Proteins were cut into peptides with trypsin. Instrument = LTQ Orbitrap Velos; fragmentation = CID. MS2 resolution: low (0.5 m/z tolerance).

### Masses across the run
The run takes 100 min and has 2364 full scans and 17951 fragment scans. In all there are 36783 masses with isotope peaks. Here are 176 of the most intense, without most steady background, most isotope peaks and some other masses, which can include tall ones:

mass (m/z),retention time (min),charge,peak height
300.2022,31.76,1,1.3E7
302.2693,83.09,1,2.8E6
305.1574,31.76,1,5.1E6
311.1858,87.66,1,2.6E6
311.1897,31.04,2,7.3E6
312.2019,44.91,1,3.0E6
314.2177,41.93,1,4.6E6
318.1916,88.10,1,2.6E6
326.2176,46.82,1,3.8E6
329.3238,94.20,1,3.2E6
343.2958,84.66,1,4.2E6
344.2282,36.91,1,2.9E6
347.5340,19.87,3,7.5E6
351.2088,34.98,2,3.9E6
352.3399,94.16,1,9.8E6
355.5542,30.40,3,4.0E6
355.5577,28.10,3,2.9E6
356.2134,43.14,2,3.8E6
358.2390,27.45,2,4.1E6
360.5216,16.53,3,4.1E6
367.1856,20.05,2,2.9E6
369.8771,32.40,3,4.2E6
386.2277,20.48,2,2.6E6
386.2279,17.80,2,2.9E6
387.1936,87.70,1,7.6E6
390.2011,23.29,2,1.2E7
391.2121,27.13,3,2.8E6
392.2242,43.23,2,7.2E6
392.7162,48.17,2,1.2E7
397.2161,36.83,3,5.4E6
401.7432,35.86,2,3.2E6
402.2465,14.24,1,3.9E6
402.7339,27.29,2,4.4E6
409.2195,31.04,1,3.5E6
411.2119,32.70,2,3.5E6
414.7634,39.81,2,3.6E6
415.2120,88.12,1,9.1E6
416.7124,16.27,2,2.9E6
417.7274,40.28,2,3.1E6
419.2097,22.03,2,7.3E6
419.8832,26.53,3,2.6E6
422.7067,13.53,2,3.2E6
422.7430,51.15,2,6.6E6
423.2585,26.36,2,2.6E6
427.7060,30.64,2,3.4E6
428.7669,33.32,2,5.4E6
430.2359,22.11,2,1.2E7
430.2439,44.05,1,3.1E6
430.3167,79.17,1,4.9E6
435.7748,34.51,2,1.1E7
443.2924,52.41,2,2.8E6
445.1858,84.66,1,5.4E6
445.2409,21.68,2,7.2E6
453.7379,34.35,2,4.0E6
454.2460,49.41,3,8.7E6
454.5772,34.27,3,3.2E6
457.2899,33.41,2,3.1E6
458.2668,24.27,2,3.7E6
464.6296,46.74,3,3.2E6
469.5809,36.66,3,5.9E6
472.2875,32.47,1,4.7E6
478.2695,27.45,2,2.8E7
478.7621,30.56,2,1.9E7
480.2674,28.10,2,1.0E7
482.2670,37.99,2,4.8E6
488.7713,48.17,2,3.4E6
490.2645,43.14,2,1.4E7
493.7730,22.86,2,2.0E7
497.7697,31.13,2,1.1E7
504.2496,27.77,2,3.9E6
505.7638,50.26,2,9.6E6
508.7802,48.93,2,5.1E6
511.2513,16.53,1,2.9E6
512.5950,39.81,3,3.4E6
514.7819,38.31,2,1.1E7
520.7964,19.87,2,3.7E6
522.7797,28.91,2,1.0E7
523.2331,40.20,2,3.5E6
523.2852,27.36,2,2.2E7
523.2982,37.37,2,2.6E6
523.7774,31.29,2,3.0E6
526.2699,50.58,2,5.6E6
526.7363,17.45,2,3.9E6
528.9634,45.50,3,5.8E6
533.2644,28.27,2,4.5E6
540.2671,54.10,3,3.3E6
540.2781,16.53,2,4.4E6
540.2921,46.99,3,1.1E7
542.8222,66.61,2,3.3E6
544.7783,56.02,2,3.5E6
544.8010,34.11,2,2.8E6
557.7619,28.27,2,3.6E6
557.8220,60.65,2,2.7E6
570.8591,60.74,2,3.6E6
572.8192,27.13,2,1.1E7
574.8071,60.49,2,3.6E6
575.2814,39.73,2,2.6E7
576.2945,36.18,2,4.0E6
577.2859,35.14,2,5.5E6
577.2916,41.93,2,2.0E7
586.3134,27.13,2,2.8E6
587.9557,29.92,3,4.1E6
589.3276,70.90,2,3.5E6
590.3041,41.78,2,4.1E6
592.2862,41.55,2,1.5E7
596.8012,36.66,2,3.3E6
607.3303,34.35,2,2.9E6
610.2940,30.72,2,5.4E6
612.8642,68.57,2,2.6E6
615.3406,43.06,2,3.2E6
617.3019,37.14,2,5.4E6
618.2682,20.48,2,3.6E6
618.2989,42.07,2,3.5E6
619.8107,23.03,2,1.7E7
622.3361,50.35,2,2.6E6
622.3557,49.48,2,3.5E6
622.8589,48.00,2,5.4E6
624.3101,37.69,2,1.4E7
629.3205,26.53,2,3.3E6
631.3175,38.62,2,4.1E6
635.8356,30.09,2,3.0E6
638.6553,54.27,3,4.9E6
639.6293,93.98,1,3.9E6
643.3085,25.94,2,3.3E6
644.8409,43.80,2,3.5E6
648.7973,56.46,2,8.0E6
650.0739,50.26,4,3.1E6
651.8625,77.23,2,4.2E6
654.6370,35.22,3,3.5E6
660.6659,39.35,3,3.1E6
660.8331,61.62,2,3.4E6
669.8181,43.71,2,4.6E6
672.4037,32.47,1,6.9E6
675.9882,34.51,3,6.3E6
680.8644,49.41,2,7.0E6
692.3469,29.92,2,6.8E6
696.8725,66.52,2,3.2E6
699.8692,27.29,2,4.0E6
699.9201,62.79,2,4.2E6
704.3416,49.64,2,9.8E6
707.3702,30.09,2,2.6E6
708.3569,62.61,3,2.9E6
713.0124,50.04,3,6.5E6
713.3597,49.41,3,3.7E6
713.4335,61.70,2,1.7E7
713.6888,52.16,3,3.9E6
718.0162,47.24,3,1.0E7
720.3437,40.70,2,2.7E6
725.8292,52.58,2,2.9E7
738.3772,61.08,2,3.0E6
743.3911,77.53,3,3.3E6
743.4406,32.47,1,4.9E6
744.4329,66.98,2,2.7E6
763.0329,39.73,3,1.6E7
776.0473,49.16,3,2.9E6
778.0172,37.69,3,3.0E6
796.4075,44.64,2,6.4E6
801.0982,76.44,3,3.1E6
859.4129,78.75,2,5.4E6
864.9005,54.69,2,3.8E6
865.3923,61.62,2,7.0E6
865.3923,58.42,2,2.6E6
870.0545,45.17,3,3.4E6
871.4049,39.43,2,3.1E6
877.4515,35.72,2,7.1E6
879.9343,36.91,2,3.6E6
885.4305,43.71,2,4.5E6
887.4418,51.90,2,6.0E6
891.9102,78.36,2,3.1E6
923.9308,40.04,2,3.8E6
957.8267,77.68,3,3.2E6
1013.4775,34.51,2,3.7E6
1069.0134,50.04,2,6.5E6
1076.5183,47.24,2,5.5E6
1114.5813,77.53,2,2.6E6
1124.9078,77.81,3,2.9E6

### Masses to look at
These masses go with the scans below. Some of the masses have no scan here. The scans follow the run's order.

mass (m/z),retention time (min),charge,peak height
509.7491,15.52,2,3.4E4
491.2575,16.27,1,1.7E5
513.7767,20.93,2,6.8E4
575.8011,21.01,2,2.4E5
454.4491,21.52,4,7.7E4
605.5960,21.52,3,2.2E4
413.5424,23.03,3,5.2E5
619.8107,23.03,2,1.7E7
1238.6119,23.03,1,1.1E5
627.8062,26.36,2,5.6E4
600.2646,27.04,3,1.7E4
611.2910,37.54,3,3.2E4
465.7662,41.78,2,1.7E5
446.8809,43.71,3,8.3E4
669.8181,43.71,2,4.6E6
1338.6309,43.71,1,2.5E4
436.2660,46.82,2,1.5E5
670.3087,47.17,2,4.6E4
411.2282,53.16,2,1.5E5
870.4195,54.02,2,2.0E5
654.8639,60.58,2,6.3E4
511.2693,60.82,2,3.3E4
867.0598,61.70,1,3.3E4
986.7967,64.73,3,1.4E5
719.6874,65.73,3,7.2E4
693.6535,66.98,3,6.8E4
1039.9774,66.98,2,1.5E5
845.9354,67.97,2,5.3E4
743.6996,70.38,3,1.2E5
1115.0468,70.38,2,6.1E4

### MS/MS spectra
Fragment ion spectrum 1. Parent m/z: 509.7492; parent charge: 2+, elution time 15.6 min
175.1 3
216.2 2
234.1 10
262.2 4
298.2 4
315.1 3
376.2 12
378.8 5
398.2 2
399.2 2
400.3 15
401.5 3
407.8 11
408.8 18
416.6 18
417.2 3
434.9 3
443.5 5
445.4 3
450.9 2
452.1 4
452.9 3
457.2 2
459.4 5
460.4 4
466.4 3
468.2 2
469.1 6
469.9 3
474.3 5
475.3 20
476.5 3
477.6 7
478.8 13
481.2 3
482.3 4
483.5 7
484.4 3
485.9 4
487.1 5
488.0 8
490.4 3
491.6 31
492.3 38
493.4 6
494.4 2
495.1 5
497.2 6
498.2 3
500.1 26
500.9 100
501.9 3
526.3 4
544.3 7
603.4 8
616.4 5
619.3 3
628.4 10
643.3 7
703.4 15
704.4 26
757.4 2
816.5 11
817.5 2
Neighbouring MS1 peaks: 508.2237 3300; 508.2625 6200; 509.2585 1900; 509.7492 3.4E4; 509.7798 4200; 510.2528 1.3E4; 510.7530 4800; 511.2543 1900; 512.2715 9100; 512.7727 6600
Interpreted peaks: 175.1 -> y1 +R | 262.2 -> y2 +S | 376.2 -> y3 +N | 475.3 -> y4 +V | 603.4 -> y5 +Q | 704.4 -> y6 +T | 315.1 -> b3 +DAQ | 544.3 -> b5 +TQ | 643.3 -> b6 +V | 757.4 -> b7 +N | 407.8 -> y7-18(2+) | 298.2 -> b3-17 | 398.2 -> b4-18 | 526.3 -> b5-18 | 500.9 -> p-18(2+)
Sequences that fit:
1. DAQTQVNSR	99%

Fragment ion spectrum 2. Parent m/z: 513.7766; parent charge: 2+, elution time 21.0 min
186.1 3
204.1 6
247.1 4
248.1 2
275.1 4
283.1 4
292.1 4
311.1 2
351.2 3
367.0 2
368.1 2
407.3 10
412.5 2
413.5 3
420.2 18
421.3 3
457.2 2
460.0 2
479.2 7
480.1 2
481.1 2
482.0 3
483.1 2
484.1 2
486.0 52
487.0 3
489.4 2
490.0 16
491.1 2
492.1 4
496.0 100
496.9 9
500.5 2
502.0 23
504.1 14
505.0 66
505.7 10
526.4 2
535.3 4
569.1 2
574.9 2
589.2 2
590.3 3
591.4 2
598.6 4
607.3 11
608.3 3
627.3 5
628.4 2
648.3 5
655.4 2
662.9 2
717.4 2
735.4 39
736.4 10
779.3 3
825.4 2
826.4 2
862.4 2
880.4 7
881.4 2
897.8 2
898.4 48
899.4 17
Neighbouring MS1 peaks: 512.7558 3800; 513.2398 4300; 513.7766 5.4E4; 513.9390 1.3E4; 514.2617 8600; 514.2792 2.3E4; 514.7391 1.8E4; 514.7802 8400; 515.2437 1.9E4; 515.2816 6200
Interpreted peaks: 248.1 -> y2 +TK | 420.2 -> y4 +TA | 535.3 -> y5 +D | 648.3 -> y6 +L | 735.4 -> y7 +S | 898.4 -> y8 +Y | 292.1 -> b2 +KY | 607.3 -> b5 +SLD | 779.3 -> b7 +TA | 717.4 -> y7-18 | 275.1 -> b2-17 | 589.2 -> b5-18 | 590.3 -> b5-17 | 862.4 -> b8-18 | 351.2 -> a3 | 505.0 -> p-18(2+) | 505.7 -> p-17(2+) | 421.3 -> y4 13C | 608.3 -> b5 13C | 736.4 -> y7 13C | 899.4 -> y8 13C
Sequences that fit:
1. KYSLDTATK	99%

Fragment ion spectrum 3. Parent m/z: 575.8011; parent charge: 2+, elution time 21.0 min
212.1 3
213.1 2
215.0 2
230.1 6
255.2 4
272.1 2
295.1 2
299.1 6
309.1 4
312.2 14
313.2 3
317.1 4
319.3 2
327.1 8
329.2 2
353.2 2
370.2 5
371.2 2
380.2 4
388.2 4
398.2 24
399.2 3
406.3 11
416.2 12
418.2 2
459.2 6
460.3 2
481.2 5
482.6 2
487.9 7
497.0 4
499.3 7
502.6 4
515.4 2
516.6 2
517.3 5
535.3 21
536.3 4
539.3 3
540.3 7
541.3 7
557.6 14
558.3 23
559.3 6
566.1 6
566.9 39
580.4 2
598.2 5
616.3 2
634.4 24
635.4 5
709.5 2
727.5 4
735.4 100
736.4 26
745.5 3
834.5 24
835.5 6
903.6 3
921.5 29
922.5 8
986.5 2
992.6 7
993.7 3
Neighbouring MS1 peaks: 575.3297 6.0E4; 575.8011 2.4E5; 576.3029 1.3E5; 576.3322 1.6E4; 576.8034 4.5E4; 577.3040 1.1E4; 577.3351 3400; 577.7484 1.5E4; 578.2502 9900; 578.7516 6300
Interpreted peaks: 319.3 -> y3 +TAK | 406.3 -> y4 +S | 535.3 -> y5 +E | 634.4 -> y6 +V | 735.4 -> y7 +T | 834.5 -> y8 +V | 921.5 -> y9 +S | 992.6 -> y10 +A | 230.1 -> b3 +TGA | 317.1 -> b4 +S | 416.2 -> b5 +V | 745.5 -> b8 +TVE | 212.1 -> b3-18 | 299.1 -> b4-18 | 398.2 -> b5-18 | 499.3 -> b6-18 | 598.2 -> b7-18 | 727.5 -> b8-18 | 986.5 -> b11-18 | 566.9 -> p-18(2+) | 536.3 -> y5 13C | 635.4 -> y6 13C | 736.4 -> y7 13C | 835.5 -> y8 13C | 922.5 -> y9 13C | 993.7 -> y10 13C
Sequences that fit:
1. TGASVTVESTAK	99%

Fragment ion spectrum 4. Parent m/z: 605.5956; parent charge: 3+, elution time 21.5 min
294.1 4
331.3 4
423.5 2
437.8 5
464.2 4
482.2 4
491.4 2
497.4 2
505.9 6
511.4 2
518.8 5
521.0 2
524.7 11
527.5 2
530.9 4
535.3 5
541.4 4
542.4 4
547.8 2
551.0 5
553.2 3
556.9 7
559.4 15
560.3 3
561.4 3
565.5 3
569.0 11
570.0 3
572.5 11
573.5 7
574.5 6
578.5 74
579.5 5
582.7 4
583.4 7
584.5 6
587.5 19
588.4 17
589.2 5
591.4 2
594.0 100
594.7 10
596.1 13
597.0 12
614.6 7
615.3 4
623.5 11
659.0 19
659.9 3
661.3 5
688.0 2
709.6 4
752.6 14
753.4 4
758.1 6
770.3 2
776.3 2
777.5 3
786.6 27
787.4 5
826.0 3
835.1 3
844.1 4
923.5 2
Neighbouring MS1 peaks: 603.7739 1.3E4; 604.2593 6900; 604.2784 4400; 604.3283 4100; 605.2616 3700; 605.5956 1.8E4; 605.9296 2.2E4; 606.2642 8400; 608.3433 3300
Interpreted peaks: 294.1 -> y2 +M(ox)K | 661.3 -> y5 +THE | 776.3 -> y6 +D | 923.5 -> y7 +F | 559.4 -> y9(2+) +GH | 623.5 -> y10(2+) +Q | 659.0 -> y11(2+) +A | 786.6 -> y14(2+) +GPT | 524.7 -> y14(3+) | 569.0 -> b11-18(2+) | 752.6 -> b14-18(2+)
Sequences that fit:
1. QDGPTAQGHFDTHEM(ox)K	99%

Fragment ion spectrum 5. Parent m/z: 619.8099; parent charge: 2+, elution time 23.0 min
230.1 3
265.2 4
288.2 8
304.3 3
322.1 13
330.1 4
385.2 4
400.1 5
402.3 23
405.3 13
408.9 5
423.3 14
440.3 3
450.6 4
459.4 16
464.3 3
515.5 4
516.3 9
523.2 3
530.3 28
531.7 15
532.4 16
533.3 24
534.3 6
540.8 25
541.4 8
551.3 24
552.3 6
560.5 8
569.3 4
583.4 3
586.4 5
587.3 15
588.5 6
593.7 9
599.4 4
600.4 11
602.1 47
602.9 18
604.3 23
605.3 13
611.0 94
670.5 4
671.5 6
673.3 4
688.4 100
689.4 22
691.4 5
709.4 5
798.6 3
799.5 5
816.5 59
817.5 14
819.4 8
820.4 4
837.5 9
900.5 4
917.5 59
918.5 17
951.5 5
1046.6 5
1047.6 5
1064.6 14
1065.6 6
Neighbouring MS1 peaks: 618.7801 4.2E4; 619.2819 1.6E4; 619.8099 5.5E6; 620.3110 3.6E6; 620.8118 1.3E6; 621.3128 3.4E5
Interpreted peaks: 288.2 -> y2 +IR | 402.3 -> y3 +N | 530.3 -> y4 +Q | 688.4 -> y6 +AS | 816.5 -> y7 +Q | 408.9 -> y7(2+) | 917.5 -> y8 +T | 459.4 -> y8(2+) | 540.8 -> y9(2+) +Y | 569.3 -> y10(2+) +G | 322.1 -> b3 +TGY | 423.3 -> b4 +T | 551.3 -> b5 +Q | 709.4 -> b7 +AS | 837.5 -> b8 +Q | 951.5 -> b9 +N | 1064.6 -> b10 +I | 385.2 -> y3-17 | 599.4 -> y5-18 | 600.4 -> y5-17 | 799.5 -> y7-17 | 900.5 -> y8-17 | 560.5 -> y10-18(2+) | 304.3 -> b3-18 | 405.3 -> b4-18 | 533.3 -> b5-18 | 604.3 -> b6-18 | 691.4 -> b7-18 | 819.4 -> b8-18 | 1046.6 -> b10-18 | 1047.6 -> b10-17 | 611.0 -> p-18(2+) | 552.3 -> b5 13C | 689.4 -> y6 13C | 817.5 -> y7 13C | 918.5 -> y8 13C | 1065.6 -> b10 13C
Sequences that fit:
1. TGYTQASQNIR	99%

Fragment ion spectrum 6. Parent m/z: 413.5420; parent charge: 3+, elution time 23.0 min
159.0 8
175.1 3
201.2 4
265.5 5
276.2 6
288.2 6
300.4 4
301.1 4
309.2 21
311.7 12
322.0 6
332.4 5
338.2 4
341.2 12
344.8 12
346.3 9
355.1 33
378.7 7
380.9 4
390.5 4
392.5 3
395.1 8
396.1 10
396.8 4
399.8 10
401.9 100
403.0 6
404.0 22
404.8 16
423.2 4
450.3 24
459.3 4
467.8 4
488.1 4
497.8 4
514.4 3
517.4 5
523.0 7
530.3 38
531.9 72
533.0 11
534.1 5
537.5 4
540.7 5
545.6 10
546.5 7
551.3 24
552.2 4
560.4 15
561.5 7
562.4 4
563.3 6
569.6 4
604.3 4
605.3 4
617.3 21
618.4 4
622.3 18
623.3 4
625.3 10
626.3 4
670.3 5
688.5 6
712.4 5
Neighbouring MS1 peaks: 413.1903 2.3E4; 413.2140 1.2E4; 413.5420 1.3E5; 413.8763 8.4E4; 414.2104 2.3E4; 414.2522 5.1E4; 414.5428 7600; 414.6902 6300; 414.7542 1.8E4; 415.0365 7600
The same neutral mass as scan 5, at another charge and at about the same time. Recurring here: that scan's b4, b5, y2, y4 and y8(2+).
Interpreted peaks: 175.1 -> y1 +R | 288.2 -> y2 +I | 530.3 -> y4 +QN | 617.3 -> y5 +S | 309.2 -> y5(2+) | 344.8 -> y6(2+) +A | 459.3 -> y8(2+) +TQ | 159.0 -> b2 +TG | 423.2 -> b4 +YT | 551.3 -> b5 +Q | 622.3 -> b6 +A | 311.7 -> b6(2+) | 355.1 -> b7(2+) +S | 399.8 -> y7-18(2+) | 450.3 -> y8-18(2+) | 531.9 -> y9-18(2+) | 560.4 -> y10-18(2+) | 604.3 -> b6-18 | 346.3 -> b7-18(2+) | 395.1 -> a4 | 552.2 -> b5 13C | 618.4 -> y5 13C | 623.3 -> b6 13C
Sequences that fit:
1. TGYTQASQNIR	99%

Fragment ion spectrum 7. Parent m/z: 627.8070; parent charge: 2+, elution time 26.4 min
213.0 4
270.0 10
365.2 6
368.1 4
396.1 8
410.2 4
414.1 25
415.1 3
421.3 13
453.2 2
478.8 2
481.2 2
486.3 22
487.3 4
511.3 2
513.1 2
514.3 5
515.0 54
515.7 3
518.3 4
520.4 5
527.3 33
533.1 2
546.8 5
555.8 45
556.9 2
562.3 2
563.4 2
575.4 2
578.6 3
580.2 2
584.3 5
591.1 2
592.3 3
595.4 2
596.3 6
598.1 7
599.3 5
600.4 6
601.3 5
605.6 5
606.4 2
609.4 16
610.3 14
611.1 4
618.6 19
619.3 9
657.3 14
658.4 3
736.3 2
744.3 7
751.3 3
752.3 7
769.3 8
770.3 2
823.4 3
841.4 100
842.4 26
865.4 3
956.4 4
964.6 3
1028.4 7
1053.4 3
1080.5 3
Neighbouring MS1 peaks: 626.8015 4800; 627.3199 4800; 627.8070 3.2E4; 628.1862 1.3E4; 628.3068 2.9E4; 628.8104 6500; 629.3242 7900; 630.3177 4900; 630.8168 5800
Interpreted peaks: 486.3 -> y4 | 600.4 -> y5 +N | 657.3 -> y6 +G | 744.3 -> y7 +S | 841.4 -> y8 +P | 421.3 -> y8(2+) | 956.4 -> y9 +D | 478.8 -> y9(2+) | 527.3 -> y10(2+) +P | 555.8 -> y11(2+) +G | 584.3 -> y12(2+) +G | 414.1 -> b5 | 598.1 -> b7 +PS | 769.3 -> b9 +GN | 1080.5 -> b12 +PTL | 270.0 -> y2-18 | 823.4 -> y8-18 | 396.1 -> b5-18 | 580.2 -> b7-18 | 751.3 -> b9-18 | 752.3 -> b9-17 | 618.6 -> p-18(2+) | 415.1 -> b5 13C | 487.3 -> y4 13C | 658.4 -> y6 13C | 770.3 -> b9 13C | 842.4 -> y8 13C
Sequences that fit:
1. SGGPDPSGNPTLR	99%

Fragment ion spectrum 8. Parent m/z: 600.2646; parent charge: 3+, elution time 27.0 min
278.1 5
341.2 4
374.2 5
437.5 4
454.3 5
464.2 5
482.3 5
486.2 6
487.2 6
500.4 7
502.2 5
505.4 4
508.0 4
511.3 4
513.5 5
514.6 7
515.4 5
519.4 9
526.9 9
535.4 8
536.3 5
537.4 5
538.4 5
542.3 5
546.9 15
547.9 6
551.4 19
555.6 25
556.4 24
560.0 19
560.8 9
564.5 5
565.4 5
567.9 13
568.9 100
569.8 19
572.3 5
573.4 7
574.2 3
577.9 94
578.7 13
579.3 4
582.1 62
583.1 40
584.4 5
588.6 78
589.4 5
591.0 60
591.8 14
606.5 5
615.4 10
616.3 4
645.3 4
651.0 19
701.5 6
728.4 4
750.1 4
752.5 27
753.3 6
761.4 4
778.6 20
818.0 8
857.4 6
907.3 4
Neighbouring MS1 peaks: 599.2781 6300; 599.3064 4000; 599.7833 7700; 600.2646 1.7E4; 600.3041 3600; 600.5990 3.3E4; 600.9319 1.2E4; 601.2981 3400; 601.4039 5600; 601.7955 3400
Compared with scan 4, the neutral mass is about 15.99 Da lighter. Moved by the same mass, divided by the ion's charge: scan 4's y2 to 278.1, y5 to 645.3, y7 to 907.3, y9(2+) to 551.4, y10(2+) to 615.4.
Interpreted peaks: 278.1 -> y2 +MK | 645.3 -> y5 +THE | 907.3 -> y7 +FD | 551.4 -> y9(2+) +GH | 615.4 -> y10(2+) +Q | 651.0 -> y11(2+) +A | 701.5 -> y12(2+) +T | 750.1 -> y13(2+) +P | 778.6 -> y14(2+) +G | 519.4 -> y14(3+) | 577.9 -> b11(2+) | 761.4 -> b14(2+) +THE | 568.9 -> b11-18(2+) | 752.5 -> b14-18(2+) | 818.0 -> b15-18(2+)
Sequences that fit:
1. QDGPTAQGHFDTHEMK	99%

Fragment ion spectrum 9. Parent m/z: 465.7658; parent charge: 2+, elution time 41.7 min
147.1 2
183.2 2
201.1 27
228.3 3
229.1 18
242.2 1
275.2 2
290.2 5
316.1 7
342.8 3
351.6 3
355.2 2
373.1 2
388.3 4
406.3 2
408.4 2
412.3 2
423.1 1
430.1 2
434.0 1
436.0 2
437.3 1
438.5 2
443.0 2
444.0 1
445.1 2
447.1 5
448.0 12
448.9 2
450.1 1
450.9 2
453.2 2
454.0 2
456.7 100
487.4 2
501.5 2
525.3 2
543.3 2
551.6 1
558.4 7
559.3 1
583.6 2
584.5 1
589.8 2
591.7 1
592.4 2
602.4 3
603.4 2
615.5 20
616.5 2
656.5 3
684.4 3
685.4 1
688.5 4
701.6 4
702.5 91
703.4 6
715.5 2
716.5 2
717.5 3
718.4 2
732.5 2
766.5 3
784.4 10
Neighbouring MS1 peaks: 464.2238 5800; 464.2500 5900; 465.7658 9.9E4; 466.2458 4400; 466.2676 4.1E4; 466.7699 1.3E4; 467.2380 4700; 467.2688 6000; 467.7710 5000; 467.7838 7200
Interpreted peaks: 147.1 -> y1 +K | 388.3 -> y3 +IQ | 558.4 -> y5 +GI | 615.5 -> y6 +G | 702.5 -> y7 +S | 408.4 -> y8(2+) +L | 229.1 -> b2 +DL | 316.1 -> b3 +S | 656.5 -> b7 | 784.4 -> b8 +Q | 684.4 -> y7-18 | 355.2 -> b4-18 | 766.5 -> b8-18 | 201.1 -> a2 | 456.7 -> p-18(2+) | 559.3 -> y5 13C | 616.5 -> y6 13C | 703.4 -> y7 13C
Sequences that fit:
1. DLSGGIIQK	99%

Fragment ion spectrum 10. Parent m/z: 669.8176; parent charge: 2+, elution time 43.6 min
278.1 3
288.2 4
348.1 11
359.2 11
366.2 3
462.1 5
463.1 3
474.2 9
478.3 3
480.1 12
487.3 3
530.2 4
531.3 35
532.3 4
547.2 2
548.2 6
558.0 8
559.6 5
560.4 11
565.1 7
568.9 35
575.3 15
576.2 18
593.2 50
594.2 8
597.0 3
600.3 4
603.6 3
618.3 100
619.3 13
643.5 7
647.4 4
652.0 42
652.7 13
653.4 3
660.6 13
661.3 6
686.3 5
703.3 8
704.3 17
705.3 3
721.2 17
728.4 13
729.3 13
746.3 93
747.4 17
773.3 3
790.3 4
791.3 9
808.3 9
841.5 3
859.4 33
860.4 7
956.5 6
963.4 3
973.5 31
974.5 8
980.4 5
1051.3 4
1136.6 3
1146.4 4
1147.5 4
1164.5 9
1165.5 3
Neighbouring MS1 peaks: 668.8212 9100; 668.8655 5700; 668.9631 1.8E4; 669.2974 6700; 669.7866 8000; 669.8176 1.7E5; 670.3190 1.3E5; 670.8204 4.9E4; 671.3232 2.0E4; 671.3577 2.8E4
Interpreted peaks: 288.2 -> y2 +LR | 359.2 -> y3 +A | 474.2 -> y4 +D | 531.3 -> y5 +G | 618.3 -> y6 +S | 746.3 -> y7 +Q | 859.4 -> y8 +L | 973.5 -> y9 +N | 487.3 -> y9(2+) | 568.9 -> y10(2+) +Y | 366.2 -> b3 +DSY | 480.1 -> b4 +N | 593.2 -> b5 +L | 721.2 -> b6 +Q | 808.3 -> b7 +S | 980.4 -> b9 +GD | 1051.3 -> b10 +A | 1164.5 -> b11 +L | 600.3 -> y6-18 | 728.4 -> y7-18 | 729.3 -> y7-17 | 841.5 -> y8-18 | 956.5 -> y9-17 | 348.1 -> b3-18 | 462.1 -> b4-18 | 575.3 -> b5-18 | 576.2 -> b5-17 | 703.3 -> b6-18 | 704.3 -> b6-17 | 790.3 -> b7-18 | 791.3 -> b7-17 | 963.4 -> b9-17 | 1146.4 -> b11-18 | 1147.5 -> b11-17 | 660.6 -> p-18(2+) | 532.3 -> y5 13C | 594.2 -> b5 13C | 619.3 -> y6 13C | 705.3 -> b6-17 13C | 747.4 -> y7 13C | 860.4 -> y8 13C | 974.5 -> y9 13C | 1165.5 -> b11 13C
Sequences that fit:
1. DSYNLQSGDALR	99%

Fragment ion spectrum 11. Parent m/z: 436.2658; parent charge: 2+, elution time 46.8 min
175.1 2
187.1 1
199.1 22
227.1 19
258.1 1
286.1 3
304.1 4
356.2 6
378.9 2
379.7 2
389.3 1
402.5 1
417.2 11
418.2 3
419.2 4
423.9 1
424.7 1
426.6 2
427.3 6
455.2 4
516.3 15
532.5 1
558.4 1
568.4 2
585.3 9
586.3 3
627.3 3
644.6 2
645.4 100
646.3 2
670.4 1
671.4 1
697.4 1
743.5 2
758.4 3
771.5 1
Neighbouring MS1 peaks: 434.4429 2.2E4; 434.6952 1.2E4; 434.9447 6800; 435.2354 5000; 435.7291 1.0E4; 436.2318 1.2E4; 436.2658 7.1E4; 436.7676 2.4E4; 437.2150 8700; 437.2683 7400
Interpreted peaks: 175.1 -> y1 +R | 304.1 -> y2 +E | 417.2 -> y3 +L | 516.3 -> y4 +V | 645.4 -> y5 +E | 758.4 -> y6 +I | 227.1 -> b2 +LI | 356.2 -> b3 +E | 455.2 -> b4 +V | 568.4 -> b5 +L | 697.4 -> b6 +E | 286.1 -> y2-18 | 627.3 -> y5-18 | 199.1 -> a2 | 418.2 -> y3 13C | 646.3 -> y5 13C
Sequences that fit:
1. LIEVLER	95%

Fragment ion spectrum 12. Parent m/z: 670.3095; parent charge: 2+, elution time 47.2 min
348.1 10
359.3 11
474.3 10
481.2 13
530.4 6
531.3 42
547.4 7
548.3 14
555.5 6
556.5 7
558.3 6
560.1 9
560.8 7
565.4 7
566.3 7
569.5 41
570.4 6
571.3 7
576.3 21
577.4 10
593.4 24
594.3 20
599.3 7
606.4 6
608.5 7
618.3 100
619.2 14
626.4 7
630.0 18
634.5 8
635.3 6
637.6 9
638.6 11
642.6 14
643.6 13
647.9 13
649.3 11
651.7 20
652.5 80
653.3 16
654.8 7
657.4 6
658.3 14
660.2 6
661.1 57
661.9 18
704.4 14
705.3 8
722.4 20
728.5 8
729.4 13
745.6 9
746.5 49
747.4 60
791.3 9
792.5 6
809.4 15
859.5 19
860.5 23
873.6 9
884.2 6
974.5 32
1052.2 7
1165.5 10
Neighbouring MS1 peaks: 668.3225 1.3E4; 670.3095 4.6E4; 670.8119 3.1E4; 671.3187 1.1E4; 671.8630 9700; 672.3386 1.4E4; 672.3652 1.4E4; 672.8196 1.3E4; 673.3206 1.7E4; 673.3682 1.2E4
Relative to scan 10, this peptide measures about 0.98 Da heavier. The peaks in common include scan 10's y3, y4, y5, y6, y7 and y8.
Interpreted peaks: 359.3 -> y3 +ALR | 474.3 -> y4 +D | 531.3 -> y5 +G | 618.3 -> y6 +S | 746.5 -> y7 +Q | 859.5 -> y8 +L | 974.5 -> y9 +N(deam) | 569.5 -> y10(2+) +Y | 481.2 -> b4 | 594.3 -> b5 +L | 722.4 -> b6 +Q | 809.4 -> b7 +S | 1165.5 -> b11 | 729.4 -> y7-17 | 348.1 -> b3-18 | 576.3 -> b5-18 | 704.4 -> b6-18 | 791.3 -> b7-18 | 566.3 -> a5 | 661.1 -> p-18(2+) | 577.4 -> b5-18 13C | 619.2 -> y6 13C
Sequences that fit:
1. DSYN(deam)LQSGDALR	98%

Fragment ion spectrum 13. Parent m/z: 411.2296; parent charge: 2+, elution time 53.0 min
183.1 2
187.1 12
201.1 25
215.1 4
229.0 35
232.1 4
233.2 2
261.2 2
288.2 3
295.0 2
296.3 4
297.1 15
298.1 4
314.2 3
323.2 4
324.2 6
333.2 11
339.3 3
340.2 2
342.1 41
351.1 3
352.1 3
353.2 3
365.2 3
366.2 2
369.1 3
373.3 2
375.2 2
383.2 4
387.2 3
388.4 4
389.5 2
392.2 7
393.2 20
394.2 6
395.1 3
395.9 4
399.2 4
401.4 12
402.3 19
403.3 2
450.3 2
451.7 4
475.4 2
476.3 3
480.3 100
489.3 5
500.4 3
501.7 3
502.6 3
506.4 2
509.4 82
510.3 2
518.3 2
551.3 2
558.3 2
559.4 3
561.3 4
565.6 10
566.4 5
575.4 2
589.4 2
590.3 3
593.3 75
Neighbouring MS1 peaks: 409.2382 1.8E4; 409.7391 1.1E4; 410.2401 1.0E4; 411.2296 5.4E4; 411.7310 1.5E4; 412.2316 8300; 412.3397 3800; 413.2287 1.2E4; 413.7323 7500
Interpreted peaks: 232.1 -> y2 +GR | 333.2 -> y3 +T | 480.3 -> y4 +F | 593.3 -> y5 +I | 297.1 -> y5(2+) | 229.0 -> b2 +DI | 342.1 -> b3 +I | 489.3 -> b4 +F | 590.3 -> b5 +T | 215.1 -> y2-17 | 575.4 -> y5-18 | 324.2 -> b3-18 | 201.1 -> a2 | 314.2 -> a3 | 402.3 -> p-18(2+)
Sequences that fit:
1. DIIFTGR	95%

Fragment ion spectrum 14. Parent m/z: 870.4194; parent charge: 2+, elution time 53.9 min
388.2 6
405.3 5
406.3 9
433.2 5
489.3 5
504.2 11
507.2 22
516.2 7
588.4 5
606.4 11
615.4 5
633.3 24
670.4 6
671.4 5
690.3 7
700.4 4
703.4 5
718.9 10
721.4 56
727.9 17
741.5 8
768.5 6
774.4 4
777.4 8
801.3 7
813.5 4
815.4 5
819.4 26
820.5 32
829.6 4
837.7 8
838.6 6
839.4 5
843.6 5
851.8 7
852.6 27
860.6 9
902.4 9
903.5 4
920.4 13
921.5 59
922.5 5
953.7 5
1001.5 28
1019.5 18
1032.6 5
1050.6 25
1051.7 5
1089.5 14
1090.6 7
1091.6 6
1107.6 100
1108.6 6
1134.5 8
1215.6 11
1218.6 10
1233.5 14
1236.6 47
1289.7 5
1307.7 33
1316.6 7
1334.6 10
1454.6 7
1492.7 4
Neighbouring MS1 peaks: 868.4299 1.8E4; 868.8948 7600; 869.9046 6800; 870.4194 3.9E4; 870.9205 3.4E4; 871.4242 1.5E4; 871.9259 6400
Interpreted peaks: 406.3 -> y4 | 507.2 -> y5 +T | 606.4 -> y6 +V | 721.4 -> y7 +D | 820.5 -> y8 +V | 921.5 -> y9 +T | 1050.6 -> y10 +E | 1107.6 -> y11 +G | 1236.6 -> y12 +E | 1307.7 -> y13 +A | 1454.6 -> y14 +F | 727.9 -> y14(2+) | 777.4 -> y15(2+) +V | 433.2 -> b4 | 504.2 -> b5 +A | 633.3 -> b6 +E | 690.3 -> b7 +G | 819.4 -> b8 +E | 920.4 -> b9 +T | 1019.5 -> b10 +V | 1134.5 -> b11 +D | 1233.5 -> b12 +V | 1334.6 -> b13 +T | 1492.7 -> b15 +GT | 388.2 -> y4-18 | 489.3 -> y5-18 | 588.4 -> y6-18 | 703.4 -> y7-18 | 1032.6 -> y10-18 | 1089.5 -> y11-18 | 1218.6 -> y12-18 | 1289.7 -> y13-18 | 718.9 -> y14-18(2+) | 615.4 -> b6-18 | 801.3 -> b8-18 | 902.4 -> b9-18 | 1001.5 -> b10-18 | 1215.6 -> b12-18 | 1316.6 -> b13-18 | 405.3 -> a4 | 922.5 -> y9 13C | 1051.7 -> y10 13C | 1108.6 -> y11 13C
Sequences that fit:
1. ADVFAEGETVDVTGTTK	99%

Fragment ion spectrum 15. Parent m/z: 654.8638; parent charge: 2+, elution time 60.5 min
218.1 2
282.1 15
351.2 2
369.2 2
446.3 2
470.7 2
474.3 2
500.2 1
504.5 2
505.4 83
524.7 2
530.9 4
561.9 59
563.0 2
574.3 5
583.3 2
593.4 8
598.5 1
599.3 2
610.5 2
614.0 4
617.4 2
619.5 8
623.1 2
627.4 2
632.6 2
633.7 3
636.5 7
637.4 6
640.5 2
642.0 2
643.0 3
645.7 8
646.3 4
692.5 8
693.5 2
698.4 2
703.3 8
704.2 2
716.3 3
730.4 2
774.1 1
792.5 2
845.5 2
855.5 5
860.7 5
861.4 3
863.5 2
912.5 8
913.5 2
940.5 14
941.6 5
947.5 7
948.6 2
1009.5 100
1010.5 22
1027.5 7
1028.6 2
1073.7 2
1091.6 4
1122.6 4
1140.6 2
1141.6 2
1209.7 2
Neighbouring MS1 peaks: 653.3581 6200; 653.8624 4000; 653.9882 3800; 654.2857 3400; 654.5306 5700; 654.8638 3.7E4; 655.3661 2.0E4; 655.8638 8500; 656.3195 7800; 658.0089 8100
Interpreted peaks: 218.1 -> y2 +AK | 446.3 -> y4 +VE | 593.4 -> y5 +F | 692.5 -> y6 +V | 855.5 -> y7 +Y | 912.5 -> y8 +G | 1009.5 -> y9 +P | 505.4 -> y9(2+) | 1122.6 -> y10 +L | 561.9 -> y10(2+) | 716.3 -> b7 | 863.5 -> b8 +F | 1091.6 -> b10 +VE | 282.1 -> b3-18 | 599.3 -> b6-18 | 369.2 -> a4 | 645.7 -> p-18(2+) | 693.5 -> y6 13C | 913.5 -> y8 13C | 1010.5 -> y9 13C
Sequences that fit:
1. VSLPGYVFVEAK	99%

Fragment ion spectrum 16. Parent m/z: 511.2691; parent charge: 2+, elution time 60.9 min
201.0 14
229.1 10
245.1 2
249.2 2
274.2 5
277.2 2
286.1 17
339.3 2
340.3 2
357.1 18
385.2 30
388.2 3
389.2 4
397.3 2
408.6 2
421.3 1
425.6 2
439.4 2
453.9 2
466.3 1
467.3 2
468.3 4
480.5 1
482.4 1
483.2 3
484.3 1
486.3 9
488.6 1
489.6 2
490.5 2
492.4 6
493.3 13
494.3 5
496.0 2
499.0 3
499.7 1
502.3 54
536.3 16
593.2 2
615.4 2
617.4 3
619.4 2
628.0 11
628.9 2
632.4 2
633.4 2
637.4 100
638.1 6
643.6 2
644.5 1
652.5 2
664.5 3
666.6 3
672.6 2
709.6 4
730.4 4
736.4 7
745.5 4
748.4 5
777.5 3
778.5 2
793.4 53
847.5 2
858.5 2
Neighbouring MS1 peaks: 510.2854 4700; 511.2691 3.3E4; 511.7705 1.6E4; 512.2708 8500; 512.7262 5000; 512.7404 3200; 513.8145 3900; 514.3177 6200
Interpreted peaks: 274.2 -> y2 +VR | 389.2 -> y3 +D | 536.3 -> y4 +F | 637.4 -> y5 +T | 736.4 -> y6 +V | 793.4 -> y7 +G | 397.3 -> y7(2+) | 453.9 -> y8(2+) +L | 229.1 -> b2 +DL | 286.1 -> b3 +G | 385.2 -> b4 +V | 486.3 -> b5 +T | 633.4 -> b6 +F | 748.4 -> b7 +D | 468.3 -> b5-18 | 730.4 -> b7-18 | 201.0 -> a2 | 357.1 -> a4 | 502.3 -> p-18(2+)
Sequences that fit:
1. DLGVTFDVR	99%

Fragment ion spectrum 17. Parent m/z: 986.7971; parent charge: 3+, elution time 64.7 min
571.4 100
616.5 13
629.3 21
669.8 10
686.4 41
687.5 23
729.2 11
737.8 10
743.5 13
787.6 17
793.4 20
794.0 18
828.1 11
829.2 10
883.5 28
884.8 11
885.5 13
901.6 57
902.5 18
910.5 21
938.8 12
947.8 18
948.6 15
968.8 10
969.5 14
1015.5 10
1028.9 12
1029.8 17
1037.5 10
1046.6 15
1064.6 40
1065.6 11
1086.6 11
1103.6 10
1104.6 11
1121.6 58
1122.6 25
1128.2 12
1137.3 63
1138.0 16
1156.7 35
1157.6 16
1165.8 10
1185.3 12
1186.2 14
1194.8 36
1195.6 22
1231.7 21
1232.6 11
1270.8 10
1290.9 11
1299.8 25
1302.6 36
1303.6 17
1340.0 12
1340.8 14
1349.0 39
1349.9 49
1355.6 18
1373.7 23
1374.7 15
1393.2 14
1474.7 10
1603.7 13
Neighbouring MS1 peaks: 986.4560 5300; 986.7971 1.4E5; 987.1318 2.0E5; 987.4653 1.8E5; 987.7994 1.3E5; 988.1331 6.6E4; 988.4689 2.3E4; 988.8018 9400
Interpreted peaks: 571.4 -> y5 | 686.4 -> y6 +D | 787.6 -> y7 +T | 901.6 -> y8 +N | 1064.6 -> y9 +Y | 1121.6 -> y10 +G | 1355.6 -> y12 +SF | 1037.5 -> y19(2+) | 1165.8 -> y22(2+) +NAA | 629.3 -> b6 | 885.5 -> b9 +NAA | 1231.7 -> b12 +M(ox)QA | 1302.6 -> b13 +A | 1373.7 -> b14 +A | 1474.7 -> b15 +T | 737.8 -> b15(2+) | 1603.7 -> b16 +E | 1029.8 -> b20(2+) | 1086.6 -> b21(2+) +N | 1137.3 -> b22(2+) +T | 1194.8 -> b23(2+) +D | 1299.8 -> b25(2+) +PI | 1349.0 -> b26(2+) +V | 883.5 -> y8-18 | 1046.6 -> y9-18 | 1103.6 -> y10-18 | 1104.6 -> y10-17 | 1156.7 -> y22-18(2+) | 910.5 -> b18-18(2+) | 1128.2 -> b22-18(2+) | 793.4 -> y14(2+) or b16-18(2+) | 902.5 -> y8 13C | 1065.6 -> y9 13C | 1122.6 -> y10 13C | 1232.6 -> b12 13C | 1303.6 -> b13 13C | 1374.7 -> b14 13C
Sequences that fit:
1. VTAEEVNAAM(ox)QAAATESFGYNTDPIVSR	99%

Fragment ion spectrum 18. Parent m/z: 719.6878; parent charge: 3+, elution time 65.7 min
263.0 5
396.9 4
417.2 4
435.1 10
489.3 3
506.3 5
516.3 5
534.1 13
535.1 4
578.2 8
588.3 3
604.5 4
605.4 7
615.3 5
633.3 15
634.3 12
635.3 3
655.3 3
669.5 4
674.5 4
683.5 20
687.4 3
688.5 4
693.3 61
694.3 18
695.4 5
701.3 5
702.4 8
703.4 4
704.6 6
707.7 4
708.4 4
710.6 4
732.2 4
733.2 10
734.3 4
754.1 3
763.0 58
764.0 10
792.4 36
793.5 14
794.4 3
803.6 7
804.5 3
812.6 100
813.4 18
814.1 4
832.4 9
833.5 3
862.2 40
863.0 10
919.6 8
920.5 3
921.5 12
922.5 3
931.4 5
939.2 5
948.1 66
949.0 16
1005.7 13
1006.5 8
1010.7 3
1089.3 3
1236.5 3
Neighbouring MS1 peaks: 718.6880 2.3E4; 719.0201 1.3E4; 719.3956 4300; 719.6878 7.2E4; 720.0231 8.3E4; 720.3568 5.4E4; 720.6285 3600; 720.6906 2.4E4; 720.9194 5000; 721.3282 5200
Interpreted peaks: 578.2 -> y5 | 693.3 -> y6 +N(deam) | 792.4 -> y7 +V | 921.5 -> y8 +E | 763.0 -> y14(2+) | 812.6 -> y15(2+) +V | 862.2 -> y16(2+) +V | 919.6 -> y17(2+) +D | 948.1 -> y18(2+) +G | 1005.7 -> y19(2+) +D | 263.0 -> b2 +FD | 435.1 -> b4 +GD | 534.1 -> b5 +V | 633.3 -> b6 +V | 1236.5 -> b12 | 683.5 -> b13(2+) +E | 733.2 -> b14(2+) +V | 615.3 -> b6-18 | 832.4 -> a8 | 535.1 -> b5 13C | 694.3 -> y6 13C | 793.5 -> y7 13C | 922.5 -> y8 13C
Sequences that fit:
1. FDGDVVVKDGGFEVN(deam)GQFVK	95%

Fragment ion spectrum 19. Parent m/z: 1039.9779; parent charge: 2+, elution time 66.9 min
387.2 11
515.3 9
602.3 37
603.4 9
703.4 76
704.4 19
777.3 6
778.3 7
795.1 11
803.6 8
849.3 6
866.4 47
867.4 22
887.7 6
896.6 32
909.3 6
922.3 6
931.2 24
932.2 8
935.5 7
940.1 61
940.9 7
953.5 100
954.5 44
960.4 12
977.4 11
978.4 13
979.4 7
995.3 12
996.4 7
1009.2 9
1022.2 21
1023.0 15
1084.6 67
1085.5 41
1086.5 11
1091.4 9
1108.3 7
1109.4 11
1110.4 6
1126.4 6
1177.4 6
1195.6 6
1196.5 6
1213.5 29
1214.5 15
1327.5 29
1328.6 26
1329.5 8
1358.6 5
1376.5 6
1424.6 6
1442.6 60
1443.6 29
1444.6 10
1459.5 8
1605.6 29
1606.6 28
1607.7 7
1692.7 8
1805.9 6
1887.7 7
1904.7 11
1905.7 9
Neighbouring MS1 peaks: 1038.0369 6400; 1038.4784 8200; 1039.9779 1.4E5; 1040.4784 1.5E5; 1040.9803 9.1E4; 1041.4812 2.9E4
Interpreted peaks: 387.2 -> y3 +LVR | 515.3 -> y4 +Q | 602.3 -> y5 +S | 703.4 -> y6 +T | 866.4 -> y7 +Y | 953.5 -> y8 +S | 1084.6 -> y9 +M | 1213.5 -> y10 +E | 1327.5 -> y11 +N | 1442.6 -> y12 +D | 1605.6 -> y13 +Y | 803.6 -> y13(2+) | 940.1 -> y15(2+) +AW(ox) | 995.3 -> b8 | 1126.4 -> b9 +M | 1376.5 -> b11 +SY | 1692.7 -> b14 +TSQ | 1805.9 -> b15 +L | 1904.7 -> b16 +V | 935.5 -> y8-18 | 1195.6 -> y10-18 | 1424.6 -> y12-18 | 849.3 -> b7-17 | 977.4 -> b8-18 | 978.4 -> b8-17 | 1108.3 -> b9-18 | 1109.4 -> b9-17 | 1358.6 -> b11-18 | 1459.5 -> b12-18 | 1887.7 -> b16-17 | 603.4 -> y5 13C | 704.4 -> y6 13C | 867.4 -> y7 13C | 954.5 -> y8 13C | 979.4 -> b8-17 13C | 996.4 -> b8 13C | 1085.5 -> y9 13C | 1110.4 -> b9-17 13C | 1214.5 -> y10 13C | 1328.6 -> y11 13C | 1443.6 -> y12 13C | 1606.6 -> y13 13C | 1905.7 -> b16 13C
Sequences that fit:
1. TVAW(ox)YDNEMSYTSQLVR	99%

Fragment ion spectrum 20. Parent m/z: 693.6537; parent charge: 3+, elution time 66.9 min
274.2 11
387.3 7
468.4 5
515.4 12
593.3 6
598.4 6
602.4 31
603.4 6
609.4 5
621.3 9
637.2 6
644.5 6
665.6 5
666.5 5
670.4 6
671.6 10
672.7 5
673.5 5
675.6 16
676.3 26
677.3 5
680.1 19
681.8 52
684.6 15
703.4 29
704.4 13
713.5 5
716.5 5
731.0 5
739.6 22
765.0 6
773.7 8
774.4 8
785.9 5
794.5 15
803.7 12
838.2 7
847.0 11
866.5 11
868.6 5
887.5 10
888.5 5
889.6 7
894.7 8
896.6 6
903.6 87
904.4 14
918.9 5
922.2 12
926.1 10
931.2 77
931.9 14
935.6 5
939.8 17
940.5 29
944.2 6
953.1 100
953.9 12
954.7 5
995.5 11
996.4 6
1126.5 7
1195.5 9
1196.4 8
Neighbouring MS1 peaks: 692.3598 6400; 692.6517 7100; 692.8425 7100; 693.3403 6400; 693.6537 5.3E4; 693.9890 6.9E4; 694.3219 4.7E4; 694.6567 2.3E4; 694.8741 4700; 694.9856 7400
The same neutral mass as scan 19, in a different charge state and at about the same time. A modification may sit on another residue here, which would move the fragments between the two sites. Shared peaks include that scan's b9, y3, y4, y5, y6, y7 and y15(2+).
Interpreted peaks: 274.2 -> y2 +VR | 387.3 -> y3 +L | 515.4 -> y4 +Q | 602.4 -> y5 +S | 703.4 -> y6 +T | 866.5 -> y7 +Y | 939.8 -> y15(2+) | 621.3 -> b5 | 1126.5 -> b9 | 739.6 -> b12(2+) +SYT | 847.0 -> b14(2+) +SQ | 903.6 -> b15(2+) +L | 953.1 -> b16(2+) +V | 935.6 -> y8-18 | 931.2 -> y15-18(2+) | 1195.5 -> b10-18 | 598.4 -> b10-18(2+) | 894.7 -> b15-18(2+) | 593.3 -> a5 | 704.4 -> y6 13C
Sequences that fit:
1. TVAWYDNEM(ox)SYTSQLVR	98%

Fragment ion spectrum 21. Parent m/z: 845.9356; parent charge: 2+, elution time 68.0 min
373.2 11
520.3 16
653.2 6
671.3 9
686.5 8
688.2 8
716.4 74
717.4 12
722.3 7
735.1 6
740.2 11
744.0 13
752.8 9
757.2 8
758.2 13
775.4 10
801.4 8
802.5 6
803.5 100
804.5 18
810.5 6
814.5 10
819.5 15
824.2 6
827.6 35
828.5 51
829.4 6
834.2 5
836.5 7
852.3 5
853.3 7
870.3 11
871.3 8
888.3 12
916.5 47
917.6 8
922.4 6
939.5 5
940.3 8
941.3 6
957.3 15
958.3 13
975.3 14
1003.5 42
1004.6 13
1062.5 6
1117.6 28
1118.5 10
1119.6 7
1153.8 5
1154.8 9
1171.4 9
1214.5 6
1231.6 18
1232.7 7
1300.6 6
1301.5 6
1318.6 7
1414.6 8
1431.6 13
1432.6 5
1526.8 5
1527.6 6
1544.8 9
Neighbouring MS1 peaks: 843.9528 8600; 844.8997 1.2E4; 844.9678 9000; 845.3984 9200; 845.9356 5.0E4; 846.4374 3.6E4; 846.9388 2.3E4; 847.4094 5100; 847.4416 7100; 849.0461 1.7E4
Interpreted peaks: 373.2 -> y3 +IIK | 520.3 -> y4 +F | 716.4 -> y6 +PV | 803.5 -> y7 +S | 916.5 -> y8 +L | 1003.5 -> y9 +S | 1117.6 -> y10 +N | 1231.6 -> y11 +N | 752.8 -> y14(2+) +DGT | 810.5 -> y15(2+) +D | 688.2 -> b7 | 888.3 -> b9 +SL | 975.3 -> b10 +S | 1171.4 -> b12 +PV | 1318.6 -> b13 +F | 1431.6 -> b14 +I | 1544.8 -> b15 +I | 1214.5 -> y11-17 | 686.5 -> y13-18(2+) | 744.0 -> y14-18(2+) | 801.4 -> y15-18(2+) | 671.3 -> b7-17 | 757.2 -> b8-18 | 758.2 -> b8-17 | 870.3 -> b9-18 | 957.3 -> b10-18 | 1300.6 -> b13-18 | 1301.5 -> b13-17 | 1414.6 -> b14-17 | 1526.8 -> b15-18 | 1527.6 -> b15-17 | 717.4 -> y6 13C | 804.5 -> y7 13C | 917.6 -> y8 13C | 1004.6 -> y9 13C | 1118.5 -> y10 13C | 1232.7 -> y11 13C | 1432.6 -> b14 13C
Sequences that fit:
1. ADDGTNNSLSPVFIIK	99%

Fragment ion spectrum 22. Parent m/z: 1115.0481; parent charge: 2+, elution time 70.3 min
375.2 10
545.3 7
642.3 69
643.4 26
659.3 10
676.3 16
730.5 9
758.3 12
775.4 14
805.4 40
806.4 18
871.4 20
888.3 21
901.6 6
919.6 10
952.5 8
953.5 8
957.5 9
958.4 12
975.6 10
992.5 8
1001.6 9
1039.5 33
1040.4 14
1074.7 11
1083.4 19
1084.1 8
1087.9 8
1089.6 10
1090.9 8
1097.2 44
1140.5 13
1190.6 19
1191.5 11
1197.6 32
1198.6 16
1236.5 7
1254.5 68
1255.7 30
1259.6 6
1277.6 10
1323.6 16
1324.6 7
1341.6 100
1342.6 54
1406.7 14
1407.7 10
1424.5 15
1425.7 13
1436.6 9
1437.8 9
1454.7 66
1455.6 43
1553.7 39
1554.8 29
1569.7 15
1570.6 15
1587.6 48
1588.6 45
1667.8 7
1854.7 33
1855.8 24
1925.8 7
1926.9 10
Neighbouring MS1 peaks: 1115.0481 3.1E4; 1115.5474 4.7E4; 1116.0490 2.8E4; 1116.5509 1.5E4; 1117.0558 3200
Interpreted peaks: 805.4 -> y7 | 952.5 -> y8 +M(ox) | 1140.5 -> y10 +ST | 1197.6 -> y11 +G | 1254.5 -> y12 +G | 1341.6 -> y13 +S | 1454.7 -> y14 +L | 1553.7 -> y15 +V | 919.6 -> y18(2+) +GNI | 676.3 -> b6 | 775.4 -> b7 +V | 975.6 -> b9 +LS | 1089.6 -> b11 +GG | 1277.6 -> b13 +ST | 1424.5 -> b14 +M(ox) | 1236.5 -> y12-18 | 1323.6 -> y13-18 | 1436.6 -> y14-18 | 545.3 -> b5-18 | 659.3 -> b6-17 | 758.3 -> b7-17 | 871.4 -> b8-17 | 957.5 -> b9-18 | 958.4 -> b9-17 | 1259.6 -> b13-18 | 1406.7 -> b14-18 | 806.4 -> y7 13C | 1198.6 -> y11 13C | 1255.7 -> y12 13C | 1342.6 -> y13 13C | 1425.7 -> b14 13C | 1437.8 -> y14-18 13C | 1455.6 -> y14 13C | 1554.8 -> y15 13C
Sequences that fit:
1. DLYGNIVLSGGSTM(ox)FPSIADR	85%
2. something else	15%

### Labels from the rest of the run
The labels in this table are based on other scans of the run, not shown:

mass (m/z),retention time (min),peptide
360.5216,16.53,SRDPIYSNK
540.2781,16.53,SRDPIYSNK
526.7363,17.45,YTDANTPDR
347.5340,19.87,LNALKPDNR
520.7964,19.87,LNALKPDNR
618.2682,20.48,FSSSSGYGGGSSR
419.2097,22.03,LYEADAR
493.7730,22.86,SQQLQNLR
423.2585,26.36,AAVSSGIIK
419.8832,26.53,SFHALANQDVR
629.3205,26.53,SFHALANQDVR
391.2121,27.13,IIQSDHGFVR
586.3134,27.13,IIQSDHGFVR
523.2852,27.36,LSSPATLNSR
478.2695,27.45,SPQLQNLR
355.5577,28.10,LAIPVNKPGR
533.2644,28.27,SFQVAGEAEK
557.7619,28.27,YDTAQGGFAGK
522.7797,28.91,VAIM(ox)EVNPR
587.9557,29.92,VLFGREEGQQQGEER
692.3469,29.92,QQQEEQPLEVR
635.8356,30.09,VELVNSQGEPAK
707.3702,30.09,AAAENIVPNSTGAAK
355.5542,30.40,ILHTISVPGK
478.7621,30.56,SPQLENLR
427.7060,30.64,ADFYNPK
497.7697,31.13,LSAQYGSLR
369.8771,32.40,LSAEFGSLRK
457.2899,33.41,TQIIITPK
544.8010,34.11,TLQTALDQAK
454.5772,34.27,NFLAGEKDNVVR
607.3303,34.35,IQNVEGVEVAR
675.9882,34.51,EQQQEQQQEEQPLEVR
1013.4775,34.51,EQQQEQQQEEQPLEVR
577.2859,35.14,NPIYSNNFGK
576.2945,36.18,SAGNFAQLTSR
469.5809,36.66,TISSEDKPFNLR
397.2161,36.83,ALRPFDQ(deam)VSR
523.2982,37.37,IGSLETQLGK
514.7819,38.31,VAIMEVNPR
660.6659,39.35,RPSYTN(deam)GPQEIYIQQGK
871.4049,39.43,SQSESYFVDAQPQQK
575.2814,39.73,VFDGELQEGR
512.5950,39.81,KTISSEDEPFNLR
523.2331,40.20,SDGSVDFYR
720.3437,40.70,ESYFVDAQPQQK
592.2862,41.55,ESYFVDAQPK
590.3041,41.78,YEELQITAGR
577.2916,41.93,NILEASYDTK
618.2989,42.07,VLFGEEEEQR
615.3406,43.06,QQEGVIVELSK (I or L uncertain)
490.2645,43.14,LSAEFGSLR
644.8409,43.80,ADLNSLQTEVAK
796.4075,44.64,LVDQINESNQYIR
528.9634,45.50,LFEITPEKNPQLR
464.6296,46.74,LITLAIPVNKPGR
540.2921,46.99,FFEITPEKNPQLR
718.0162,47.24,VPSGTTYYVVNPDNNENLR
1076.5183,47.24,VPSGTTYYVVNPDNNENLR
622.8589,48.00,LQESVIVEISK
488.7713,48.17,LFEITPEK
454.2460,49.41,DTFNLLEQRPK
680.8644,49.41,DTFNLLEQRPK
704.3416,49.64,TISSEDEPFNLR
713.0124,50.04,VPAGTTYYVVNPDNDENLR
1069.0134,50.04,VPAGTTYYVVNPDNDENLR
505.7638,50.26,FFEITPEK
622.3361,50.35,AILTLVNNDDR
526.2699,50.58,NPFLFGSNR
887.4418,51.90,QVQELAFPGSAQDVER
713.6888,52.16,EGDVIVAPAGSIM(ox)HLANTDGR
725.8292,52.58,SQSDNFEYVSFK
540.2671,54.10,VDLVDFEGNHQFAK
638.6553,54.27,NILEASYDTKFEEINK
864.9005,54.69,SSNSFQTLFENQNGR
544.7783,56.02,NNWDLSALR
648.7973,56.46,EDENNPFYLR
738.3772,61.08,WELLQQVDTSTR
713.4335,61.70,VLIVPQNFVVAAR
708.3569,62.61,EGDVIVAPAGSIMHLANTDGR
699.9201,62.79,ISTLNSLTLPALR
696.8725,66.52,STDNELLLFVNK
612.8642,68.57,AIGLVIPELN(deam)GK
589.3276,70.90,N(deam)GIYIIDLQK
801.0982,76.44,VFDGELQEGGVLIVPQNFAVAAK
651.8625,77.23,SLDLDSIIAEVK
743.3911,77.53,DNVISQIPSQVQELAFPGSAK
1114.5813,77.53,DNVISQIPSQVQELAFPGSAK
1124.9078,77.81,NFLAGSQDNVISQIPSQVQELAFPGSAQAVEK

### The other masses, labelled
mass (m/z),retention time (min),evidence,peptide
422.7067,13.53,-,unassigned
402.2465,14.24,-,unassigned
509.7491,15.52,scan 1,DAQTQVNSR
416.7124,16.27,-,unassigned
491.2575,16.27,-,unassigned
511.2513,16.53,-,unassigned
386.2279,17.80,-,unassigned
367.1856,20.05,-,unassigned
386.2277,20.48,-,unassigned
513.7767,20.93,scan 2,KYSLDTATK
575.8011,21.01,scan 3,TGASVTVESTAK
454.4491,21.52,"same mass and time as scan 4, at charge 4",QDGPTAQGHFDTHEM(ox)K
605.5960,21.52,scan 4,QDGPTAQGHFDTHEM(ox)K
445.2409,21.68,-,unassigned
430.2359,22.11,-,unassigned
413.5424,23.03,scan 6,TGYTQASQNIR
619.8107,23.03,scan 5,TGYTQASQNIR
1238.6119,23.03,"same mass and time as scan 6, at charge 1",TGYTQASQNIR
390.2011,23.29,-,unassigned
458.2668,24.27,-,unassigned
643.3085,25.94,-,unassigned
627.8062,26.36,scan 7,SGGPDPSGNPTLR
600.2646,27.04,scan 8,QDGPTAQGHFDTHEMK
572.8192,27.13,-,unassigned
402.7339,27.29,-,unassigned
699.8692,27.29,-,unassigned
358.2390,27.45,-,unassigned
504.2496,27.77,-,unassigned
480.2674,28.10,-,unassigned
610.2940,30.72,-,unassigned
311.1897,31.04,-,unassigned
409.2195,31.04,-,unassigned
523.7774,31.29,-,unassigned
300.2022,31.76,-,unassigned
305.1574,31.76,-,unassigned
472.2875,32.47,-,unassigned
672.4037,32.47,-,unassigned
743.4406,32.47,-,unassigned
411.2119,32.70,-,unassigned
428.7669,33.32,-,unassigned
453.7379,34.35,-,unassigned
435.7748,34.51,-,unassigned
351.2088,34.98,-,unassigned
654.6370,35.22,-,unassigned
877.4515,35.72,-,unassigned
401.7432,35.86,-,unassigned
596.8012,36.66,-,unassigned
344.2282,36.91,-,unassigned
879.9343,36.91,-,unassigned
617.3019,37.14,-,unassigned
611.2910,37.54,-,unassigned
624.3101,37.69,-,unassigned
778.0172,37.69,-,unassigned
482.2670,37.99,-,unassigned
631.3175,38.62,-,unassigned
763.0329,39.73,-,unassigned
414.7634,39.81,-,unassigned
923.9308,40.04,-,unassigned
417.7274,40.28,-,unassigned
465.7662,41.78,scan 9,DLSGGIIQK
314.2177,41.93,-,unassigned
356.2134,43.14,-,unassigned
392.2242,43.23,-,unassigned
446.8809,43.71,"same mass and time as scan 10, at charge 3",DSYNLQSGDALR
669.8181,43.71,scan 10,DSYNLQSGDALR
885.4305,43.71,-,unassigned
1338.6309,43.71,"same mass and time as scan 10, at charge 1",DSYNLQSGDALR
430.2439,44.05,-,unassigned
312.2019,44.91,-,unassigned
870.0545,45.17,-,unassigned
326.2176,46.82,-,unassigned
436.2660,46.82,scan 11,LIEVLER
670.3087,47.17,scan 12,DSYN(deam)LQSGDALR
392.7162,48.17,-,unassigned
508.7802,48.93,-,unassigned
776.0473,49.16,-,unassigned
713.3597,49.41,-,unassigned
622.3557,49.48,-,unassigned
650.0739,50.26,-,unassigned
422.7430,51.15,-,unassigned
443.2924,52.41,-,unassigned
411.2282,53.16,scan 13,DIIFTGR
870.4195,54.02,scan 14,ADVFAEGETVDVTGTTK
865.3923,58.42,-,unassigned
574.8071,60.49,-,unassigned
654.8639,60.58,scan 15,VSLPGYVFVEAK
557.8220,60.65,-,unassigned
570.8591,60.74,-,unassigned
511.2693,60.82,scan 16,DLGVTFDVR
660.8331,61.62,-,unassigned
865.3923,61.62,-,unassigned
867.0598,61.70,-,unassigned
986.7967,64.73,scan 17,VTAEEVNAAM(ox)QAAATESFGYNTDPIVSR
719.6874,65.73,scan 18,FDGDVVVKDGGFEVN(deam)GQFVK
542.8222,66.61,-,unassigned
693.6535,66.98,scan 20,TVAWYDNEM(ox)SYTSQLVR
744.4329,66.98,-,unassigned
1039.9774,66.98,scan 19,TVAW(ox)YDNEMSYTSQLVR
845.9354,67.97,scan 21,ADDGTNNSLSPVFIIK
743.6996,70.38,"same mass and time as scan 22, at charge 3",DLYGNIVLSGGSTM(ox)FPSIADR
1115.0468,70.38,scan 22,DLYGNIVLSGGSTM(ox)FPSIADR
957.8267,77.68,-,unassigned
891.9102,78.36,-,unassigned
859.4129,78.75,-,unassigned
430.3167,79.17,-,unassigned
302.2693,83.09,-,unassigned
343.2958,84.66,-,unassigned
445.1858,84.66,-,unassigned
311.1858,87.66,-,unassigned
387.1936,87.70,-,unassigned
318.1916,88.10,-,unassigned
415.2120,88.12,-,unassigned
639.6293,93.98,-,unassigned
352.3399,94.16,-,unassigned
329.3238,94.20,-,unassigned